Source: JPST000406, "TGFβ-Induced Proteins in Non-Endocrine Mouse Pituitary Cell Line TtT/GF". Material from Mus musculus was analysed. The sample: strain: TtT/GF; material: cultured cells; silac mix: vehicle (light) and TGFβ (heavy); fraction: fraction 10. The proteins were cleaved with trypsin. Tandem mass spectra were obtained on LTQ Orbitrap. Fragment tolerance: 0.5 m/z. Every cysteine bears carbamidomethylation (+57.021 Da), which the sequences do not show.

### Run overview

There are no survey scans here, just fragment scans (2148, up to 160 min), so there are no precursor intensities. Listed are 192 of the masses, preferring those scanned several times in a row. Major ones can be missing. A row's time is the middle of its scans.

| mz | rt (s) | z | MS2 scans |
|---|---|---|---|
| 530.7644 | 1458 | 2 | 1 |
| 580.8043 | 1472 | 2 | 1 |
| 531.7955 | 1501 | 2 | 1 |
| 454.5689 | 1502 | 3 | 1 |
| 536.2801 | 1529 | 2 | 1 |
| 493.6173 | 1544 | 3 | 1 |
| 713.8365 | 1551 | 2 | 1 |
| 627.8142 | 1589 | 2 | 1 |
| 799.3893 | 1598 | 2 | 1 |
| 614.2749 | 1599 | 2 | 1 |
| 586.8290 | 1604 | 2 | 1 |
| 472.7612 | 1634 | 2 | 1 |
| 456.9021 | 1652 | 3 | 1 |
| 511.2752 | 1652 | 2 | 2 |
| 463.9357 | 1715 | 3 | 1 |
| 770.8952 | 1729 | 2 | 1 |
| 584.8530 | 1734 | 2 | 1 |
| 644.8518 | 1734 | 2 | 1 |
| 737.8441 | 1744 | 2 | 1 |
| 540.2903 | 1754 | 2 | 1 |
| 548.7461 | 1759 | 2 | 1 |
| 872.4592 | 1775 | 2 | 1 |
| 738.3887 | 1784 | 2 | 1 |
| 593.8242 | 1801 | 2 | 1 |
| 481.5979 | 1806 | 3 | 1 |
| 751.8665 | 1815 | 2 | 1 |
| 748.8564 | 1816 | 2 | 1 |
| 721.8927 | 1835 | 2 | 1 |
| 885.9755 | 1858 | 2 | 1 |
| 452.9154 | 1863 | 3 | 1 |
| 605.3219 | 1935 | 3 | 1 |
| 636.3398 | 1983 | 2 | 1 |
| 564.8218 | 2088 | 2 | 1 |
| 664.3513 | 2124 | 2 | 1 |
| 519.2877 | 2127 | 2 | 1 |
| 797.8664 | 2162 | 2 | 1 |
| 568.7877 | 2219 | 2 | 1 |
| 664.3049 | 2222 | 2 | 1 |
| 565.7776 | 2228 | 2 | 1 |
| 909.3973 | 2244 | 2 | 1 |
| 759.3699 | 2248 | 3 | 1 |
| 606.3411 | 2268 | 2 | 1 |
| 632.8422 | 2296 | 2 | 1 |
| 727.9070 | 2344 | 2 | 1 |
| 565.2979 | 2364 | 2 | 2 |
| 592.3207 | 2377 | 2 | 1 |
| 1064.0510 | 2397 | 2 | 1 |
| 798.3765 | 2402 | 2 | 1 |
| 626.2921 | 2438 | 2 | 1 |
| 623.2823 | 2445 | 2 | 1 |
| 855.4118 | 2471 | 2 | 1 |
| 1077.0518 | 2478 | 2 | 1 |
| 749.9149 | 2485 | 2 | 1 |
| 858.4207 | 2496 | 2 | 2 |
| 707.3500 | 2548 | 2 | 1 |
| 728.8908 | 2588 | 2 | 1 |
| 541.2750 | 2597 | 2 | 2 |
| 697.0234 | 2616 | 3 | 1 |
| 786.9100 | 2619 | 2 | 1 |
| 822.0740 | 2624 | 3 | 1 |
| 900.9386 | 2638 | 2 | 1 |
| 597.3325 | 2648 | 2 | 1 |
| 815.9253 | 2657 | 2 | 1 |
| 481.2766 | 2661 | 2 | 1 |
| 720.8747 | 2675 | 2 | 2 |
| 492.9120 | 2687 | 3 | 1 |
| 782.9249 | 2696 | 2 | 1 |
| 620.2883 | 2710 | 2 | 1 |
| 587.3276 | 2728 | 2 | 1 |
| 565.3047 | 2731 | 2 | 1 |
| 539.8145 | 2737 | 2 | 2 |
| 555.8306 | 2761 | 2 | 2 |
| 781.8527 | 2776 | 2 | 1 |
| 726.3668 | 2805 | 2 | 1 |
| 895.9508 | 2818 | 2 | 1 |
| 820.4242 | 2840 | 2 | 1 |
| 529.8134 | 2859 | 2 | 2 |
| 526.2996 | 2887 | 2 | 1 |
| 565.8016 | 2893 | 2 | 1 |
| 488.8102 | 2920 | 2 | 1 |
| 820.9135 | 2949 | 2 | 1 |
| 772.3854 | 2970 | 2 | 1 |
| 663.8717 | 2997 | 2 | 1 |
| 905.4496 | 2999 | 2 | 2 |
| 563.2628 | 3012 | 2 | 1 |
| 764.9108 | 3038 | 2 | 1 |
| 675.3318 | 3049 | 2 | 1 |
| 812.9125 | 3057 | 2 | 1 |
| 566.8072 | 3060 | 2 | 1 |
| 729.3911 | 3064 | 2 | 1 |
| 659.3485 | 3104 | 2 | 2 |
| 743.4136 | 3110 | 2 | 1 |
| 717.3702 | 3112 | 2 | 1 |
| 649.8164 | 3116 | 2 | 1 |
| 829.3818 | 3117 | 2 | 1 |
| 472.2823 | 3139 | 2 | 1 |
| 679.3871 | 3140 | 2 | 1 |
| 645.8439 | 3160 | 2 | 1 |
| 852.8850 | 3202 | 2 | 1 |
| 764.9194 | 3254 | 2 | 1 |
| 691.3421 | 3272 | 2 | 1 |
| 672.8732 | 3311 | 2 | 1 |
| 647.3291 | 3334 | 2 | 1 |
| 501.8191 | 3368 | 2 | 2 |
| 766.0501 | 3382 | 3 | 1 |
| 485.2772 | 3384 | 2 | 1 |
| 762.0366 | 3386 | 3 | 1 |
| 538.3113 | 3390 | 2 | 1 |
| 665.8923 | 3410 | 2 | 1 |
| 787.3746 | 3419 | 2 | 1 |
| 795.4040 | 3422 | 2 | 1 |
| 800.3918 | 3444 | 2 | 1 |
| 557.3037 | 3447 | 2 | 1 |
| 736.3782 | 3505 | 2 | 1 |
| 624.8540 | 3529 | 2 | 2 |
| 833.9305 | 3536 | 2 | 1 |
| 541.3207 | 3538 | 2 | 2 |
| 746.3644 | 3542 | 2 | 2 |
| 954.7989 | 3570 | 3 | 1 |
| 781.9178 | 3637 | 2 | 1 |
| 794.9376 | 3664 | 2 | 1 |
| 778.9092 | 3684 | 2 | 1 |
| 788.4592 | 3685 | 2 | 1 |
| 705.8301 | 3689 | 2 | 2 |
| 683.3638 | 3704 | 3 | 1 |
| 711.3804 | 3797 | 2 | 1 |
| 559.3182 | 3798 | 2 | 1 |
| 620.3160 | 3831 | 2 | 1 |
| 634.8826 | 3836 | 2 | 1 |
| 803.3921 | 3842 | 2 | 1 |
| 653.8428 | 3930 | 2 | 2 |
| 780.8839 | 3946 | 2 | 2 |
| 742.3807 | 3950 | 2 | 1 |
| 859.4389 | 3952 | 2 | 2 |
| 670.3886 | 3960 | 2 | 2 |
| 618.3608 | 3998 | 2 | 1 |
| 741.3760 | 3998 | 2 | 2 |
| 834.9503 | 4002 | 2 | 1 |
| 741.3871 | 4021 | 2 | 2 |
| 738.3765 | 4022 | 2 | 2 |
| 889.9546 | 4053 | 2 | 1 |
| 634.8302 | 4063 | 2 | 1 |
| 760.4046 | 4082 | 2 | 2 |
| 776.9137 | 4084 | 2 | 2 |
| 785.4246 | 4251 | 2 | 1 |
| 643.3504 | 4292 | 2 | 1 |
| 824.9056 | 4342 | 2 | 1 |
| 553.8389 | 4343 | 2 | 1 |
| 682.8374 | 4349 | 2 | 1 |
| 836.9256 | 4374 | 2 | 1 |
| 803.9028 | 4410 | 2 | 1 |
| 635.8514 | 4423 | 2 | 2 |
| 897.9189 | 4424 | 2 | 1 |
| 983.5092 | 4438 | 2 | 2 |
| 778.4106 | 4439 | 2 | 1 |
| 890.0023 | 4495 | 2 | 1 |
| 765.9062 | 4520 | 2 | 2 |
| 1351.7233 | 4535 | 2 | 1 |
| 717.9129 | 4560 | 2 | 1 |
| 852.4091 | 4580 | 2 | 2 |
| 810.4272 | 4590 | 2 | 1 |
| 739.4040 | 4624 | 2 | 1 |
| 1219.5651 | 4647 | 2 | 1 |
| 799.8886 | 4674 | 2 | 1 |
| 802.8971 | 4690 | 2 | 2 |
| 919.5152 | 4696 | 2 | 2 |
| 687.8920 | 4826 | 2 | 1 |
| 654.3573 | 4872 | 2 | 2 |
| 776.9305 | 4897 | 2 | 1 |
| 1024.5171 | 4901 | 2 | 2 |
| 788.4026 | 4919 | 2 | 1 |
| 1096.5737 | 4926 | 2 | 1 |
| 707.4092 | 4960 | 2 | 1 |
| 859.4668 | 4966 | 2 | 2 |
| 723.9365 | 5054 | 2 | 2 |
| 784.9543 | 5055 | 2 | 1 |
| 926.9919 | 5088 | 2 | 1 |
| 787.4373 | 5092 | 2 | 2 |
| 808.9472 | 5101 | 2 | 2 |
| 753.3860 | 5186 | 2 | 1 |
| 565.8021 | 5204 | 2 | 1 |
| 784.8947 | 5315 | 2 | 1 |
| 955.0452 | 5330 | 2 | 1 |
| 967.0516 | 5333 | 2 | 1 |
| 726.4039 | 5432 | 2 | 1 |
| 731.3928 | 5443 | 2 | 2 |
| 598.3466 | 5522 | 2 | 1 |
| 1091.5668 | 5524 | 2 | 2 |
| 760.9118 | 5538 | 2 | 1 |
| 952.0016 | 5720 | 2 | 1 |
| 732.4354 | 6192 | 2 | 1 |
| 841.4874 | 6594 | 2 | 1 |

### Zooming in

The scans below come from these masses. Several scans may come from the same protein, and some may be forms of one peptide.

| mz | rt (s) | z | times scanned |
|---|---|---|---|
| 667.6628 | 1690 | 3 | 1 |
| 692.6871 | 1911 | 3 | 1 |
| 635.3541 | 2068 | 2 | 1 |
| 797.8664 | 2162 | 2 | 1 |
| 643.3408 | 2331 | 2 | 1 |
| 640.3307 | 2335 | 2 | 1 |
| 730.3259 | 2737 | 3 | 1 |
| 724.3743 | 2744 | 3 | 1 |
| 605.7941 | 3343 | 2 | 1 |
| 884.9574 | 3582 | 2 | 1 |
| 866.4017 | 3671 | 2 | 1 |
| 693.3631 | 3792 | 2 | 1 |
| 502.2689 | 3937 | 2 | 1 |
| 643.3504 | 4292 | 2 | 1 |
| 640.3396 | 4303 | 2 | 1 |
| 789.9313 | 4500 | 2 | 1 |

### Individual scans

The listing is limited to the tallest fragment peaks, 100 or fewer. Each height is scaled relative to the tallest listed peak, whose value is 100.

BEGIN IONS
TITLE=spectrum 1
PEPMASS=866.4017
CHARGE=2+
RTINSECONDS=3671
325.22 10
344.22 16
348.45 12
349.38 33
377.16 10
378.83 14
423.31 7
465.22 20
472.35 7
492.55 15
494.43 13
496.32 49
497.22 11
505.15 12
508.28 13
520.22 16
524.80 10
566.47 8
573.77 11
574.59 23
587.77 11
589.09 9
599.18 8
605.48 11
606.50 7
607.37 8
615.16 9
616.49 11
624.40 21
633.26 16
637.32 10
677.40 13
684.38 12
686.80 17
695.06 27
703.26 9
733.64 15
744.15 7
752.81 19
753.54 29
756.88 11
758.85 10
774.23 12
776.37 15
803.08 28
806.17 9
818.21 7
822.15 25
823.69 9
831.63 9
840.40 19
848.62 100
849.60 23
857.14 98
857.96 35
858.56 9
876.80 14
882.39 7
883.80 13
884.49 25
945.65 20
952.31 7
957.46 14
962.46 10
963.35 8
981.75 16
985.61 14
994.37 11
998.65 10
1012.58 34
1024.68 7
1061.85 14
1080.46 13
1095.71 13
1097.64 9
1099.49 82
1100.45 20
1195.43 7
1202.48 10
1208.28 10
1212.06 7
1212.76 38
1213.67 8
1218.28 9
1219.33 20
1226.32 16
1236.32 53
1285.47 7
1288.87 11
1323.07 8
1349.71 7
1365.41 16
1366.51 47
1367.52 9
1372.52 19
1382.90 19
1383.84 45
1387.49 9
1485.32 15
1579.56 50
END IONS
Fragment annotation: 349.38 [y3], 496.32 [y4], 624.40 [y5], 753.54 [y6], 884.49 [y7], 1012.58 [y8], 1099.49 [y9], 1212.76 [y10], 1372.52 [y11], 744.15 [y12²⁺], 520.22 [b4], 633.26 [b5], 848.62 [b7], 1236.32 [b10], 1383.84 [b11], 1579.56 [b13], 607.37 [y5-NH3], 615.16 [b5-H2O], 703.26 [b6-NH3], 962.46 [b8-NH3], 1366.51 [b11-NH3], 857.14 [p-H2O²⁺], 497.22 [y4 M+1], 849.60 [b7 M+1], 963.35 [b8-NH3 M+1], 1100.45 [y9 M+1], 1213.67 [y10 M+1], 1367.52 [b11-NH3 M+1]
Ranking:
1) MNNCLSQMEQFPVK[Label:13C(6)] 99%

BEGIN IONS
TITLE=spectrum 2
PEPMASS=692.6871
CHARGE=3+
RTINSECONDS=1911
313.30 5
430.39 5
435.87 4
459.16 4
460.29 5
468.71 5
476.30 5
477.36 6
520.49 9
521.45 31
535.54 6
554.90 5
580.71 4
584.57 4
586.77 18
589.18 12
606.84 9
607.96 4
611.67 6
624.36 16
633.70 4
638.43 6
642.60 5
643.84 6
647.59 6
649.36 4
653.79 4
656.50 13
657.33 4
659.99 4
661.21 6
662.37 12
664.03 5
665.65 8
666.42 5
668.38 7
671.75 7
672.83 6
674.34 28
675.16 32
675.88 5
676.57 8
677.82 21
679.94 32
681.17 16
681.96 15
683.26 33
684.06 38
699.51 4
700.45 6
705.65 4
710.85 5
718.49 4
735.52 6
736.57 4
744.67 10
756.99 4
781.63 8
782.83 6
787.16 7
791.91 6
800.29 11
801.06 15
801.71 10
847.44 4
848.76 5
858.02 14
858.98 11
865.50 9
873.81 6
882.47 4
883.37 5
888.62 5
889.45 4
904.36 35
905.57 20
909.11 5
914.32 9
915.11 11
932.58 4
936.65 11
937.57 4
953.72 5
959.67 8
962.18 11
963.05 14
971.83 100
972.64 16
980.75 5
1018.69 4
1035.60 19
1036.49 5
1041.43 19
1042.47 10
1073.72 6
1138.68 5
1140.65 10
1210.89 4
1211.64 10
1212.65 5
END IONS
Fragment annotation: 476.30 [y3], 589.18 [y4], 904.36 [y7], 1041.43 [y8], 521.45 [y8²⁺], 1140.65 [y9], 1211.64 [y10], 756.99 [y13²⁺], 800.29 [y14²⁺], 858.02 [y15²⁺], 914.32 [y16²⁺], 971.83 [y17²⁺], 477.36 [b4], 865.50 [b8], 936.65 [b9], 1035.60 [b10], 586.77 [b11²⁺], 679.94 [b13²⁺], 744.67 [b14²⁺], 801.06 [b15²⁺], 937.57 [b9 M+1], 1036.49 [b10 M+1], 1042.47 [y8 M+1], 1212.65 [y10 M+1]
Ranking:
1) K[Label:13C(6)]NLDSTTVAVHGEEIYCK[Label:13C(6)] 99%

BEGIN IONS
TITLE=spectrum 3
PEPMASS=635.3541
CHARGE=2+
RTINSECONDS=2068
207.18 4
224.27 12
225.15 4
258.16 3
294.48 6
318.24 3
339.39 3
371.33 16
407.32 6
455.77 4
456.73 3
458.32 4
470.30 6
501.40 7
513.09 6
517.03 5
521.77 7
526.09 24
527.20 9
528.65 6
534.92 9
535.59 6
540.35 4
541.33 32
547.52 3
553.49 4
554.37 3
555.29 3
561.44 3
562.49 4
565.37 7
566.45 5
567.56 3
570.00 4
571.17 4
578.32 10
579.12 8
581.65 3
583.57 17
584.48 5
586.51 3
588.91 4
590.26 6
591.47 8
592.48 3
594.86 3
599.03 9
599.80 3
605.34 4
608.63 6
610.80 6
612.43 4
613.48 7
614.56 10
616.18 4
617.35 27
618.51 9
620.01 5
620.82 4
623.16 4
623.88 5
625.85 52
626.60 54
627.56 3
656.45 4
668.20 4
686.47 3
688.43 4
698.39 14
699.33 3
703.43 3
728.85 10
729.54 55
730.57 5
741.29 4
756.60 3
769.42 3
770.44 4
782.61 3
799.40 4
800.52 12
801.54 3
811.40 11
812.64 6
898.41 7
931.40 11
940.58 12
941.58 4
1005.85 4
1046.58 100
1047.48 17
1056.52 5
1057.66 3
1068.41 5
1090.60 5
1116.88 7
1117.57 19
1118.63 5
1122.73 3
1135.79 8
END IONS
Fragment annotation: 224.27 [y2], 339.39 [y3], 470.30 [y4], 541.33 [y5], 656.45 [y6], 769.42 [y7], 501.40 [b4], 614.56 [b5], 729.54 [b6], 800.52 [b7], 931.40 [b8], 1046.58 [b9], 1117.57 [b10], 207.18 [y2-NH3], 1090.60 [y10-NH3], 371.33 [b3-NH3], 782.61 [b7-H2O], 626.60 [p-H2O²⁺], 730.57 [b6 M+1], 801.54 [b7 M+1], 1047.48 [b9 M+1], 1118.63 [b10 M+1]
Ranking:
1) R[Label:13C(6)]QPILDAMDAK[Label:13C(6)] 90%

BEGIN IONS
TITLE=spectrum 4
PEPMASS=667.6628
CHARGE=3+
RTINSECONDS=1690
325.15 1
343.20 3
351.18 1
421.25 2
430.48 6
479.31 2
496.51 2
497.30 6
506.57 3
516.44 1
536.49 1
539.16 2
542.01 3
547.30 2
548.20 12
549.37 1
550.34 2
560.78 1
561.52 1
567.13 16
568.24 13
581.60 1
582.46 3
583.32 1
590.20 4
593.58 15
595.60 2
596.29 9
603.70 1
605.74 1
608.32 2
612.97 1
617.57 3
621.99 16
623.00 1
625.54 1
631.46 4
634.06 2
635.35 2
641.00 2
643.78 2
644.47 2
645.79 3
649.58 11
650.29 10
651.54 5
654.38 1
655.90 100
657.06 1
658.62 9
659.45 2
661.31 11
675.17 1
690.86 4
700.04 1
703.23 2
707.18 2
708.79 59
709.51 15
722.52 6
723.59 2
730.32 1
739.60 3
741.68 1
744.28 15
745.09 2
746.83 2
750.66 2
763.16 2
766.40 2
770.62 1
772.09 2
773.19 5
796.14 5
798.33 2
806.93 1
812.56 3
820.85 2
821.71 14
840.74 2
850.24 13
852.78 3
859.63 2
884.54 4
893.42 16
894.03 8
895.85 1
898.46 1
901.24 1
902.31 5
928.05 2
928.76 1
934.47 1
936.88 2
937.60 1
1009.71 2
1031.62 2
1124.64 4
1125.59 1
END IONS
Fragment annotation: 506.57 [y4], 722.52 [y6], 859.63 [y7], 1031.62 [y9], 593.58 [y11²⁺], 621.99 [y12²⁺], 708.79 [y14²⁺], 744.28 [y15²⁺], 821.71 [y17²⁺], 548.20 [y17³⁺], 850.24 [y18²⁺], 893.42 [y19²⁺], 596.29 [y19³⁺], 343.20 [b4-NH3], 798.33 [b10-H2O], 567.13 [y18³⁺ or b7-H2O], 723.59 [y6 M+1]
Ranking:
1) QSSGPGASSGPGGDHSELIVR[Label:13C(6)] 99%

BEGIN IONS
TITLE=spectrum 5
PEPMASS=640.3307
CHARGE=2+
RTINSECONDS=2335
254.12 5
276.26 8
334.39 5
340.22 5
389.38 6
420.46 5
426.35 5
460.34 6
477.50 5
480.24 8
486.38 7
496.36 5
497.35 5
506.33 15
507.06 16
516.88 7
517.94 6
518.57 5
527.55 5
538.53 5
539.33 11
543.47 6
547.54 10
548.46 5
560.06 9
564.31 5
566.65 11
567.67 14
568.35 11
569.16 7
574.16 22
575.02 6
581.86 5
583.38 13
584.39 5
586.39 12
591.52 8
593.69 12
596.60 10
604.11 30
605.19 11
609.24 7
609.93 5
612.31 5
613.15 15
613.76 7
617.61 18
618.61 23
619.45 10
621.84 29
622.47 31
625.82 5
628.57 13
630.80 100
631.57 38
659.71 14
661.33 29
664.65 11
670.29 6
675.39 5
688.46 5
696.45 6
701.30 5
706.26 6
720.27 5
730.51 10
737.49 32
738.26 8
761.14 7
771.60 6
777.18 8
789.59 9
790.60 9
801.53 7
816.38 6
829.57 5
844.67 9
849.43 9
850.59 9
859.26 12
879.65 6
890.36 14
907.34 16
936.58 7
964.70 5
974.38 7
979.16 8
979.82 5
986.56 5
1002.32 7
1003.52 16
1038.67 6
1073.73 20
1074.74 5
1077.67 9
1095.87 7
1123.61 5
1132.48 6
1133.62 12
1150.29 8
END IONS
Fragment annotation: 276.26 [y2], 574.16 [y5], 737.49 [y6], 907.34 [y8], 706.26 [b7], 777.18 [b8], 1133.62 [b11], 890.36 [y8-NH3], 254.12 [b3-H2O], 986.56 [b10-H2O], 575.02 [y5 M+1]
Ranking:
1) SPSTGLYANLEK 99%

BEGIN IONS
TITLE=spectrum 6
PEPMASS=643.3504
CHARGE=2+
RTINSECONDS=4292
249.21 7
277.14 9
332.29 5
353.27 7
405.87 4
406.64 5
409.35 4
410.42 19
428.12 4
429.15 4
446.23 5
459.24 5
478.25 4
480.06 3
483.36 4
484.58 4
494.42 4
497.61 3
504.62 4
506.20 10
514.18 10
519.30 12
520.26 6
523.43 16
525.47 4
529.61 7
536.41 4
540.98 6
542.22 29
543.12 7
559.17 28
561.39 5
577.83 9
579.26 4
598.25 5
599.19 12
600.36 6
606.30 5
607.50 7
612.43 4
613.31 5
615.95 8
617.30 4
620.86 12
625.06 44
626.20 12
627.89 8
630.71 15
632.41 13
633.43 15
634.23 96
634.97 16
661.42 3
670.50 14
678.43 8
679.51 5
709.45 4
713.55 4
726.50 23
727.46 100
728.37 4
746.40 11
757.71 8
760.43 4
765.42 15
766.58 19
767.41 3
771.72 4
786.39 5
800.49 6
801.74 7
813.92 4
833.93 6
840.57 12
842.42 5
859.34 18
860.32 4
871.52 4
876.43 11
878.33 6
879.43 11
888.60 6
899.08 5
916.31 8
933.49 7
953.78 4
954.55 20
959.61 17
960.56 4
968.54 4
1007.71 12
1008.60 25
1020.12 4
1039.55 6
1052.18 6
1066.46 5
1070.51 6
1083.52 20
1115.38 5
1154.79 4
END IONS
Fragment annotation: 353.27 [y3], 410.42 [y4], 523.43 [y5], 670.50 [y6], 727.46 [y7], 840.57 [y8], 954.55 [y9], 1083.52 [y10], 1154.79 [y11], 577.83 [y11²⁺], 332.29 [b3], 446.23 [b4], 559.17 [b5], 876.43 [b8], 933.49 [b9], 249.21 [y2-NH3], 709.45 [y7-H2O], 428.12 [b4-H2O], 429.15 [b4-NH3], 542.22 [b5-NH3], 598.25 [b6-H2O], 599.19 [b6-NH3], 746.40 [b7-NH3], 859.34 [b8-NH3], 916.31 [b9-NH3], 634.23 [p-H2O²⁺], 543.12 [b5-NH3 M+1], 600.36 [b6-NH3 M+1], 728.37 [y7 M+1], 860.32 [b8-NH3 M+1]
Ranking:
1) MAENLGFLGSLK[Label:13C(6)] 99%

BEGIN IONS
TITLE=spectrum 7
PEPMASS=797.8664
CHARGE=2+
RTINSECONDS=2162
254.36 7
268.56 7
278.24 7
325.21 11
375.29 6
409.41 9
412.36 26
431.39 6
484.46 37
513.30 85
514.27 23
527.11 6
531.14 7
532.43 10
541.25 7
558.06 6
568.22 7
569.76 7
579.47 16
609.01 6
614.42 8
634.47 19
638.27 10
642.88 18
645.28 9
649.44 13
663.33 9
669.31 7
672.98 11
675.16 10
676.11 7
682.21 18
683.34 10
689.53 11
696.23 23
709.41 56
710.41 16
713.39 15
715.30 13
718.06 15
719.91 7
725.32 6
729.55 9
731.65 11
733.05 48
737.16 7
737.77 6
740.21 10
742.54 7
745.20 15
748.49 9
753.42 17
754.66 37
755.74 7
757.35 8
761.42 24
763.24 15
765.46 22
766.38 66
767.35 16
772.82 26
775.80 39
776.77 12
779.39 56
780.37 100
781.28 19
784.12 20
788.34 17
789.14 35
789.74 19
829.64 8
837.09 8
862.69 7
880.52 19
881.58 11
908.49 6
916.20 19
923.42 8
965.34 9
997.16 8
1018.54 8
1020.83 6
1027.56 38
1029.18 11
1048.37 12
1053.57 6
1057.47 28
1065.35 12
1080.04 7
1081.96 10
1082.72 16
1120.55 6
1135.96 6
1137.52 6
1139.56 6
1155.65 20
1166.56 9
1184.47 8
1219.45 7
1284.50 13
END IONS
Fragment annotation: 325.21 [y3], 412.36 [y4], 513.30 [y5], 709.41 [y7], 766.38 [y8], 880.52 [y9], 1027.56 [y10], 1155.65 [y11], 642.88 [y12²⁺], 568.22 [b4], 715.30 [b5], 748.49 [y8-H2O], 1137.52 [y11-H2O], 1166.56 [b10-NH3], 789.14 [p-H2O²⁺], 514.27 [y5 M+1], 710.41 [y7 M+1], 767.35 [y8 M+1], 881.58 [y9 M+1]
Ranking:
1) FYEQM[Oxidation]NGPVTSGSR[Label:13C(6)] 99%

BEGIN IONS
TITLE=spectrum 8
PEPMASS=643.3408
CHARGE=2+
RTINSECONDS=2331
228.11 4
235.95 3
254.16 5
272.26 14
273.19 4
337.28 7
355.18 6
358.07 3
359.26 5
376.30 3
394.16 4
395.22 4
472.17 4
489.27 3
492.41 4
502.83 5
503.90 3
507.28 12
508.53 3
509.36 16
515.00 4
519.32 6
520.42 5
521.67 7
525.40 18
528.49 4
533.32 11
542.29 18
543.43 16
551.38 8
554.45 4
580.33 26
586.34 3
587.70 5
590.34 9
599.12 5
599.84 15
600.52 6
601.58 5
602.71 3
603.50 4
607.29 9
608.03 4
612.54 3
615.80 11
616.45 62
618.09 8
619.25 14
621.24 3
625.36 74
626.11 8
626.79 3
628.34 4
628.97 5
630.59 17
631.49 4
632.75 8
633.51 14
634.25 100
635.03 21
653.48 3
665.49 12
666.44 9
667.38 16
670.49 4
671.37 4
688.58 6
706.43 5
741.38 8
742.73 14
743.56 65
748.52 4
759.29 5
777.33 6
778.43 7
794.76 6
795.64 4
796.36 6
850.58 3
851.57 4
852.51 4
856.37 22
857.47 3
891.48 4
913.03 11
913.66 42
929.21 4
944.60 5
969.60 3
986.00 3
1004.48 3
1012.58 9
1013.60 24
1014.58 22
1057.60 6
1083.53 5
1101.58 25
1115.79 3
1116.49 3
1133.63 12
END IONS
Relative to scan 5, the neutral mass is about 6.02 Da heavier. Shared peaks include scan 5's b7, b8 and b11. Shifted by that mass: that scan's y5 to 580.33, y6 to 743.56, y8 to 913.66.
Fragment annotation: 509.36 [y4], 580.33 [y5], 743.56 [y6], 856.37 [y7], 913.66 [y8], 1101.58 [y10], 599.84 [y11²⁺], 272.26 [b3], 706.43 [b7], 777.33 [b8], 891.48 [b9], 1004.48 [b10], 1133.63 [b11], 492.41 [y4-NH3], 254.16 [b3-H2O], 355.18 [b4-H2O], 525.40 [b6-H2O], 1116.49 [b11-NH3], 634.25 [p-H2O²⁺], 857.47 [y7 M+1]
Ranking:
1) SPSTGLYANLEK[Label:13C(6)] 99%

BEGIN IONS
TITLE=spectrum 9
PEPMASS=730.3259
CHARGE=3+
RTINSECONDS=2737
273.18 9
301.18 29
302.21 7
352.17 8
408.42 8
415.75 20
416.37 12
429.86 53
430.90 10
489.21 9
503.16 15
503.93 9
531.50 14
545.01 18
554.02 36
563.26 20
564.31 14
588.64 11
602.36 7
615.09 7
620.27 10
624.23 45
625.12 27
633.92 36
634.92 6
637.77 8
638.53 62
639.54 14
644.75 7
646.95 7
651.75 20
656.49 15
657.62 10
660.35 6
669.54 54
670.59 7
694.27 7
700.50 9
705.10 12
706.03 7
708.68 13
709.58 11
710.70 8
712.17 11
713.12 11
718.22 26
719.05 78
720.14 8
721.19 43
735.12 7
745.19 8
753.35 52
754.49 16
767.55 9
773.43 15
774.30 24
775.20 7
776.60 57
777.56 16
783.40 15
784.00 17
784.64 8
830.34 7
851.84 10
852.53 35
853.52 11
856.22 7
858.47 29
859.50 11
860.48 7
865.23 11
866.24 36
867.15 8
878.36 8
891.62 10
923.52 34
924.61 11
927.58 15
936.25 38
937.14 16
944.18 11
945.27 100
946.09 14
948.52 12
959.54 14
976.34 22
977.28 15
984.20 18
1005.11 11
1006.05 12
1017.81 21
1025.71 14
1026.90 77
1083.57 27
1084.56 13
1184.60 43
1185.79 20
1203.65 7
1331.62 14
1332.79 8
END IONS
Fragment annotation: 408.42 [y3], 638.53 [y5], 753.35 [y6], 852.53 [y7], 923.52 [y8], 1083.57 [y9], 1184.60 [y10], 1331.62 [y11], 735.12 [y12²⁺], 783.40 [y13²⁺], 865.23 [y14²⁺], 945.27 [y15²⁺], 1026.90 [y16²⁺], 301.18 [b2], 624.23 [b4], 721.19 [b5], 858.47 [b6], 429.86 [b6²⁺], 554.02 [b8²⁺], 633.92 [b9²⁺], 669.54 [b10²⁺], 719.05 [b11²⁺], 776.60 [b12²⁺], 891.62 [b14²⁺], 948.52 [b15²⁺], 1005.11 [b16²⁺], 660.35 [b10-H2O²⁺], 767.55 [b12-H2O²⁺], 273.18 [a2], 830.34 [a6], 639.54 [y5 M+1], 754.49 [y6 M+1], 853.52 [y7 M+1], 859.50 [b6 M+1], 924.61 [y8 M+1], 1084.56 [y9 M+1], 1185.79 [y10 M+1], 1332.79 [y11 M+1]
Ranking:
1) HYCYPHFTCAVDTENIR[Label:13C(6)] 99%

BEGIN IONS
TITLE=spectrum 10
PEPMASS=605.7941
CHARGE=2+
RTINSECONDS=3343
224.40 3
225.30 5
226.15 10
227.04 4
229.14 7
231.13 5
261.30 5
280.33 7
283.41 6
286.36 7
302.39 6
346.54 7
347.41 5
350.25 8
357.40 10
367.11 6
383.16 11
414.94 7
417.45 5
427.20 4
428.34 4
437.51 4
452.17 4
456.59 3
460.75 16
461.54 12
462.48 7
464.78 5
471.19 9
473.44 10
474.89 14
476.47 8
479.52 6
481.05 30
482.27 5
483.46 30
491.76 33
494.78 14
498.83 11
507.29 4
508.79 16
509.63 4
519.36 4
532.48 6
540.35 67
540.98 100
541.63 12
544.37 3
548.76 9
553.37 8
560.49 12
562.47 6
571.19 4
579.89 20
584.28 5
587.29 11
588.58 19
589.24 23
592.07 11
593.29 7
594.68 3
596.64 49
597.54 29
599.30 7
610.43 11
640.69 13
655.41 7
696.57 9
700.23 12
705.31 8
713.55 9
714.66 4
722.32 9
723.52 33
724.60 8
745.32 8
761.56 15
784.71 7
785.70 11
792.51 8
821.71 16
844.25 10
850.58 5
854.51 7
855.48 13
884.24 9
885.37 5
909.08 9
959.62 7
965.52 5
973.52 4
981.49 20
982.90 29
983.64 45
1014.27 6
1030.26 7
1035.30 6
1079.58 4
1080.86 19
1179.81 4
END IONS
Fragment annotation: 481.05 [y3], 610.43 [y4], 723.52 [y5], 854.51 [y6], 491.76 [y7²⁺], 1079.58 [y8], 540.35 [y8²⁺], 229.14 [b2], 357.40 [b3], 350.25 [y2-NH3], 965.52 [y7-NH3], 471.19 [b4-NH3], 584.28 [b5-NH3], 596.64 [p-H2O²⁺], 724.60 [y5 M+1]
Ranking:
1) MPQMIENWR[Label:13C(6)] 99%

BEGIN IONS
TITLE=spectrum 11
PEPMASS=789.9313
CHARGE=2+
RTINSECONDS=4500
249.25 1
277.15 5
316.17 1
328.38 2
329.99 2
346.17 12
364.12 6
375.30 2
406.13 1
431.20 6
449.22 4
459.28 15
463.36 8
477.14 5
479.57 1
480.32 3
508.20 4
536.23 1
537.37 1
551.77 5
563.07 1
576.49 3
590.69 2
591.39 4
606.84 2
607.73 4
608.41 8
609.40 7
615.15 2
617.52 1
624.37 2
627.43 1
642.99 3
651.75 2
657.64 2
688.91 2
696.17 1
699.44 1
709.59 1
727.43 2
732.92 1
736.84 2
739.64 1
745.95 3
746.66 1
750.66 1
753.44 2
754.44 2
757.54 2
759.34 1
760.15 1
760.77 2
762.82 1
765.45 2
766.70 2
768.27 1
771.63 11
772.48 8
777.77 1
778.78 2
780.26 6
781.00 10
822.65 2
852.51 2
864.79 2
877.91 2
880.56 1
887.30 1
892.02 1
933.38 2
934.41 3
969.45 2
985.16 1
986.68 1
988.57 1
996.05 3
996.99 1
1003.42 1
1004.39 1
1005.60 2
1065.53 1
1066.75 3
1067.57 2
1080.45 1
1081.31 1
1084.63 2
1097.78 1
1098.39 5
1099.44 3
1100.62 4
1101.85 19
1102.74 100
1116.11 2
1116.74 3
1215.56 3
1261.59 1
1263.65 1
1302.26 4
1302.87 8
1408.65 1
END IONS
Fragment annotation: 463.36 [y3], 576.49 [y4], 934.41 [y8], 1005.60 [y9], 1102.74 [y10], 551.77 [y10²⁺], 1215.56 [y11], 608.41 [y11²⁺], 1302.87 [y12], 277.15 [b2], 364.12 [b3], 477.14 [b4], 1116.74 [b11], 1084.63 [y10-H2O], 346.17 [b3-H2O], 459.28 [b4-H2O], 771.63 [b8-H2O], 449.22 [a4], 781.00 [p-H2O²⁺]
Ranking:
1) FESLPAGSTLIFYK[Label:13C(6)] 99%

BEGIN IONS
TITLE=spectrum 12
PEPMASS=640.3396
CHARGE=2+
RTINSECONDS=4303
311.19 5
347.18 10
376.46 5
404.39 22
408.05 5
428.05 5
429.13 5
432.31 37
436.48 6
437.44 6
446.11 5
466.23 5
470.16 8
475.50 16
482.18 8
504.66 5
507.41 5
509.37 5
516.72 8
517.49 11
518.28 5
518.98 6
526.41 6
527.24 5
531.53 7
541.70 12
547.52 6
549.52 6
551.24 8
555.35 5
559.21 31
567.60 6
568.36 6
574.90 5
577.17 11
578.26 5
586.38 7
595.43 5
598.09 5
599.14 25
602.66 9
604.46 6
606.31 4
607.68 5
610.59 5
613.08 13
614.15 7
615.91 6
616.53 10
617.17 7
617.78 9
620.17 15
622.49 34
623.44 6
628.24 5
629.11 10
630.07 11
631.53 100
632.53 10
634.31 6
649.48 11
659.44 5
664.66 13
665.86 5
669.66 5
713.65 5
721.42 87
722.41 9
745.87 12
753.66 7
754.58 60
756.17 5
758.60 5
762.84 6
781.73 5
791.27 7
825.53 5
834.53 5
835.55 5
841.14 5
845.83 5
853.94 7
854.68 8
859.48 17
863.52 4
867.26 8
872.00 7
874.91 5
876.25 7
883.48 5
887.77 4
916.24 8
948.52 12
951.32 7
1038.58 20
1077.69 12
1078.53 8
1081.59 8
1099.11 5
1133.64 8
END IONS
Relative to scan 6, this peptide measures about 6.02 Da lighter. Recurring here: that scan's b4 and b5. Shifted by that mass: scan 6's y3 to 347.18, y4 to 404.39, y5 to 517.49, y6 to 664.66, y7 to 721.42.
Fragment annotation: 347.18 [y3], 404.39 [y4], 517.49 [y5], 664.66 [y6], 721.42 [y7], 834.53 [y8], 948.52 [y9], 1077.69 [y10], 446.11 [b4], 559.21 [b5], 1133.64 [b11], 429.13 [b4-NH3], 599.14 [b6-NH3], 859.48 [b8-NH3], 631.53 [p-H2O²⁺], 665.86 [y6 M+1], 722.41 [y7 M+1], 1078.53 [y10 M+1]
Ranking:
1) MAENLGFLGSLK 99%

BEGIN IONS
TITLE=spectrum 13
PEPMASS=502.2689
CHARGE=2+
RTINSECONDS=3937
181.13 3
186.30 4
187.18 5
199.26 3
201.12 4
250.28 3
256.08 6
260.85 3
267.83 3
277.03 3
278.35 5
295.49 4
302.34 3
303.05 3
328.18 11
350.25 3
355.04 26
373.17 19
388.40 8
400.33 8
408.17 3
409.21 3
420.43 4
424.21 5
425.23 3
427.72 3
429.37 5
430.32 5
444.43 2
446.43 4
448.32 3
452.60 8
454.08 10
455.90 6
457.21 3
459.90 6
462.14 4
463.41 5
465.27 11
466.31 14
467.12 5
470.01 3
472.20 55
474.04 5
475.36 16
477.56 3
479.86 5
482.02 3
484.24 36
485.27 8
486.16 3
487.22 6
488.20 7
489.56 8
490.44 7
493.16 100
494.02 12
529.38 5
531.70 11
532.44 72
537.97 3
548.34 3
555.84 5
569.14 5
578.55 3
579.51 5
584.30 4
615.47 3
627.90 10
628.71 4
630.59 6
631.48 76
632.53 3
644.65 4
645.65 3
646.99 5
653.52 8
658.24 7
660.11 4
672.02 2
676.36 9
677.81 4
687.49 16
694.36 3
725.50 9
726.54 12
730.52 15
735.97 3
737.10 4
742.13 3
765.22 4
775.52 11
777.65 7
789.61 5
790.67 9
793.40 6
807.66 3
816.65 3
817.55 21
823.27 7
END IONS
Fragment annotation: 181.13 [y1], 328.18 [y2], 475.36 [y3], 532.44 [y4], 631.48 [y5], 730.52 [y6], 817.55 [y7], 187.18 [b2], 373.17 [b4], 472.20 [b5], 529.38 [b6], 676.36 [b7], 493.16 [p-H2O²⁺], 632.53 [y5 M+1]
Ranking:
1) DASVVGFFR[Label:13C(6)] 99%

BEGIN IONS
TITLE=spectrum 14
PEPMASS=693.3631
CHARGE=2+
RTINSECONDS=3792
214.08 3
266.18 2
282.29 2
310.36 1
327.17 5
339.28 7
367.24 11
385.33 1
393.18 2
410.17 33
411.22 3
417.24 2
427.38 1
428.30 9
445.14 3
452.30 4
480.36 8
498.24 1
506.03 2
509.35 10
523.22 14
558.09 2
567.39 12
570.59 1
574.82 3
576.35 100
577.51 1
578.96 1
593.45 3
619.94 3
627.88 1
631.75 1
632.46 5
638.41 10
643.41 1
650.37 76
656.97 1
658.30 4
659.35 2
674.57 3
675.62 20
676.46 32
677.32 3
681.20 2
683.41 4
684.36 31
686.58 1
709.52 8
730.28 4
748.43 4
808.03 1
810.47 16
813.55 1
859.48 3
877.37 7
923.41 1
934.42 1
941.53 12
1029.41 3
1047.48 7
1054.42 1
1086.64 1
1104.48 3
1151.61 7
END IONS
Fragment annotation: 282.29 [y2], 339.28 [y3], 452.30 [y4], 509.35 [y5], 638.41 [y6], 709.52 [y7], 810.47 [y8], 941.53 [y9], 1151.61 [y11], 619.94 [y12²⁺], 445.14 [b4], 576.35 [b5], 677.32 [b6], 748.43 [b7], 877.37 [b8], 934.42 [b9], 1047.48 [b10], 1104.48 [b11], 567.39 [y11-H2O²⁺], 428.30 [b4-NH3], 859.48 [b8-H2O], 684.36 [p-H2O²⁺], 577.51 [b5 M+1]
Ranking:
1) FSPLMTAEGLGTR[Label:13C(6)] 99%

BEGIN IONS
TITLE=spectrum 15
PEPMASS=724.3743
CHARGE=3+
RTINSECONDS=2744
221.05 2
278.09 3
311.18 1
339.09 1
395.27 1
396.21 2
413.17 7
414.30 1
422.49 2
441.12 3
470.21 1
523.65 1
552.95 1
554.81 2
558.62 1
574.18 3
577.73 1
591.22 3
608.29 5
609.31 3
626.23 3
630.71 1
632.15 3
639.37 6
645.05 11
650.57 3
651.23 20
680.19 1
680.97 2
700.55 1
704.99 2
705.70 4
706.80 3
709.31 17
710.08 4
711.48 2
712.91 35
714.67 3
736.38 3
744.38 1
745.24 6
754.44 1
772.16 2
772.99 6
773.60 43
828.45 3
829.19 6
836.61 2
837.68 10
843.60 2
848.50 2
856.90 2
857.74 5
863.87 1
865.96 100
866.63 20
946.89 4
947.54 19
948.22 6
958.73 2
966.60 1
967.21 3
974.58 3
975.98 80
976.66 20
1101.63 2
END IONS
Fragment annotation: 745.24 [y15²⁺], 773.60 [y16²⁺], 837.68 [y17²⁺], 865.96 [y18²⁺], 947.54 [y19²⁺], 975.98 [y20²⁺], 651.23 [y20³⁺], 221.05 [b2], 278.09 [b3], 441.12 [b4], 626.23 [b6], 645.05 [y20-H2O³⁺], 608.29 [b6-H2O], 709.31 [y7 or y14²⁺]
Ranking:
1) GYGYGQGAGTLSTDK[Label:13C(6)]GESLGIK[Label:13C(6)] 99%

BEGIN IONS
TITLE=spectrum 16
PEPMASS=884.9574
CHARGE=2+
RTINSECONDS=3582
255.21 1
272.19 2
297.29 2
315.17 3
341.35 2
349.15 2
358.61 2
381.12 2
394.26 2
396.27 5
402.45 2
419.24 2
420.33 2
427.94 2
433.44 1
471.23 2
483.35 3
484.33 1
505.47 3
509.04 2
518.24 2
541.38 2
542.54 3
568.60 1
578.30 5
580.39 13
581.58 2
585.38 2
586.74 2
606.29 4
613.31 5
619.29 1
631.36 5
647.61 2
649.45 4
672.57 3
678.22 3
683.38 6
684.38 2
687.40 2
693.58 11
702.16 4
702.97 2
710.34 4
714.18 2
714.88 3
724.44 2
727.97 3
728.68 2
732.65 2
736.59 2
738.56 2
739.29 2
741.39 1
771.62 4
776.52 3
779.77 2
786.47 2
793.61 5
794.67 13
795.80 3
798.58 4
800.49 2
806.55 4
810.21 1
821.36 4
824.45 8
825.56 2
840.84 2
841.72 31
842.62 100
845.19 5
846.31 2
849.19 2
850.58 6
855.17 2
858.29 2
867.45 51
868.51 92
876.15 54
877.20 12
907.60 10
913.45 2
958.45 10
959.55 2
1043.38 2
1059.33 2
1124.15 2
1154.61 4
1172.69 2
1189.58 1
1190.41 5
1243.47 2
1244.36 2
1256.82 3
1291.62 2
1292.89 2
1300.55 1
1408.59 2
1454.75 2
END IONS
Fragment annotation: 580.39 [y5], 693.58 [y6], 794.67 [y7], 907.60 [y8], 1454.75 [y12], 727.97 [y12²⁺], 315.17 [b2], 606.29 [b4], 776.52 [y7-H2O], 297.29 [b2-H2O], 958.45 [b7-NH3], 578.30 [a4], 876.15 [p-H2O²⁺], 581.58 [y5 M+1], 795.80 [y7 M+1], 959.55 [b7-NH3 M+1]
Ranking:
1) QWYQQQLTLAQEAR[Label:13C(6)] 99%

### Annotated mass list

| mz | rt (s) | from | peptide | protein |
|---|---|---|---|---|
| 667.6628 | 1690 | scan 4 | QSSGPGASSGPGGDHSELIVR[Label:13C(6)] | a variant or close relative of Eef1d |
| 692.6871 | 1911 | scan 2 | K[Label:13C(6)]NLDSTTVAVHGEEIYCK[Label:13C(6)] | Csrp1 |
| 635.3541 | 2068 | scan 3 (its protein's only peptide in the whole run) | R[Label:13C(6)]QPILDAMDAK[Label:13C(6)] | Stk3 (rests on one peptide) |
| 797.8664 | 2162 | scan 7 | FYEQM[Oxidation]NGPVTSGSR[Label:13C(6)] | Eef1d |
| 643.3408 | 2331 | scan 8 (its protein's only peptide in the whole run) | SPSTGLYANLEK[Label:13C(6)] | Sirt2 (rests on one peptide) |
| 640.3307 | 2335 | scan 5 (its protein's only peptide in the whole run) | SPSTGLYANLEK | Sirt2 (rests on one peptide) |
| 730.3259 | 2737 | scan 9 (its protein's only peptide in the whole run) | HYCYPHFTCAVDTENIR[Label:13C(6)] | Gnas (or a close relative) (rests on one peptide) |
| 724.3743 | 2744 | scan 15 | GYGYGQGAGTLSTDK[Label:13C(6)]GESLGIK[Label:13C(6)] | Csrp1 |
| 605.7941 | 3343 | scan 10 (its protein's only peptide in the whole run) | MPQMIENWR[Label:13C(6)] | Gadd45gip1 (rests on one peptide) |
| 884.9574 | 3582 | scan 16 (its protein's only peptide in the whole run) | QWYQQQLTLAQEAR[Label:13C(6)] | Golga3 (rests on one peptide) |
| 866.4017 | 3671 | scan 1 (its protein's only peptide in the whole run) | MNNCLSQMEQFPVK[Label:13C(6)] | Trip12 (rests on one peptide) |
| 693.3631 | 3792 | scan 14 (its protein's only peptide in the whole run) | FSPLMTAEGLGTR[Label:13C(6)] | Pdxdc1 (rests on one peptide) |
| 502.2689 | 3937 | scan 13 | DASVVGFFR[Label:13C(6)] | Pdia3 |
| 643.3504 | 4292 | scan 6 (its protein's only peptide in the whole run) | MAENLGFLGSLK[Label:13C(6)] | Suclg2 (rests on one peptide) |
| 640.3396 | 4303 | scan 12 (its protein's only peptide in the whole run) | MAENLGFLGSLK | Suclg2 (rests on one peptide) |
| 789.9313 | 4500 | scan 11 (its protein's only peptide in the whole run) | FESLPAGSTLIFYK[Label:13C(6)] | Tor1aip1 (or a close relative) (rests on one peptide) |

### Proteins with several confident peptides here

- Scans 2 and 15: 2 peptides of Cysteine and glycine-rich protein 1 (Csrp1, P97315). These scans cover residues 42-59 and 70-91 of its 193 residues.
- Scans 4 and 7: 2 peptides of Elongation factor 1-delta (Eef1d, P57776) or of its close relatives.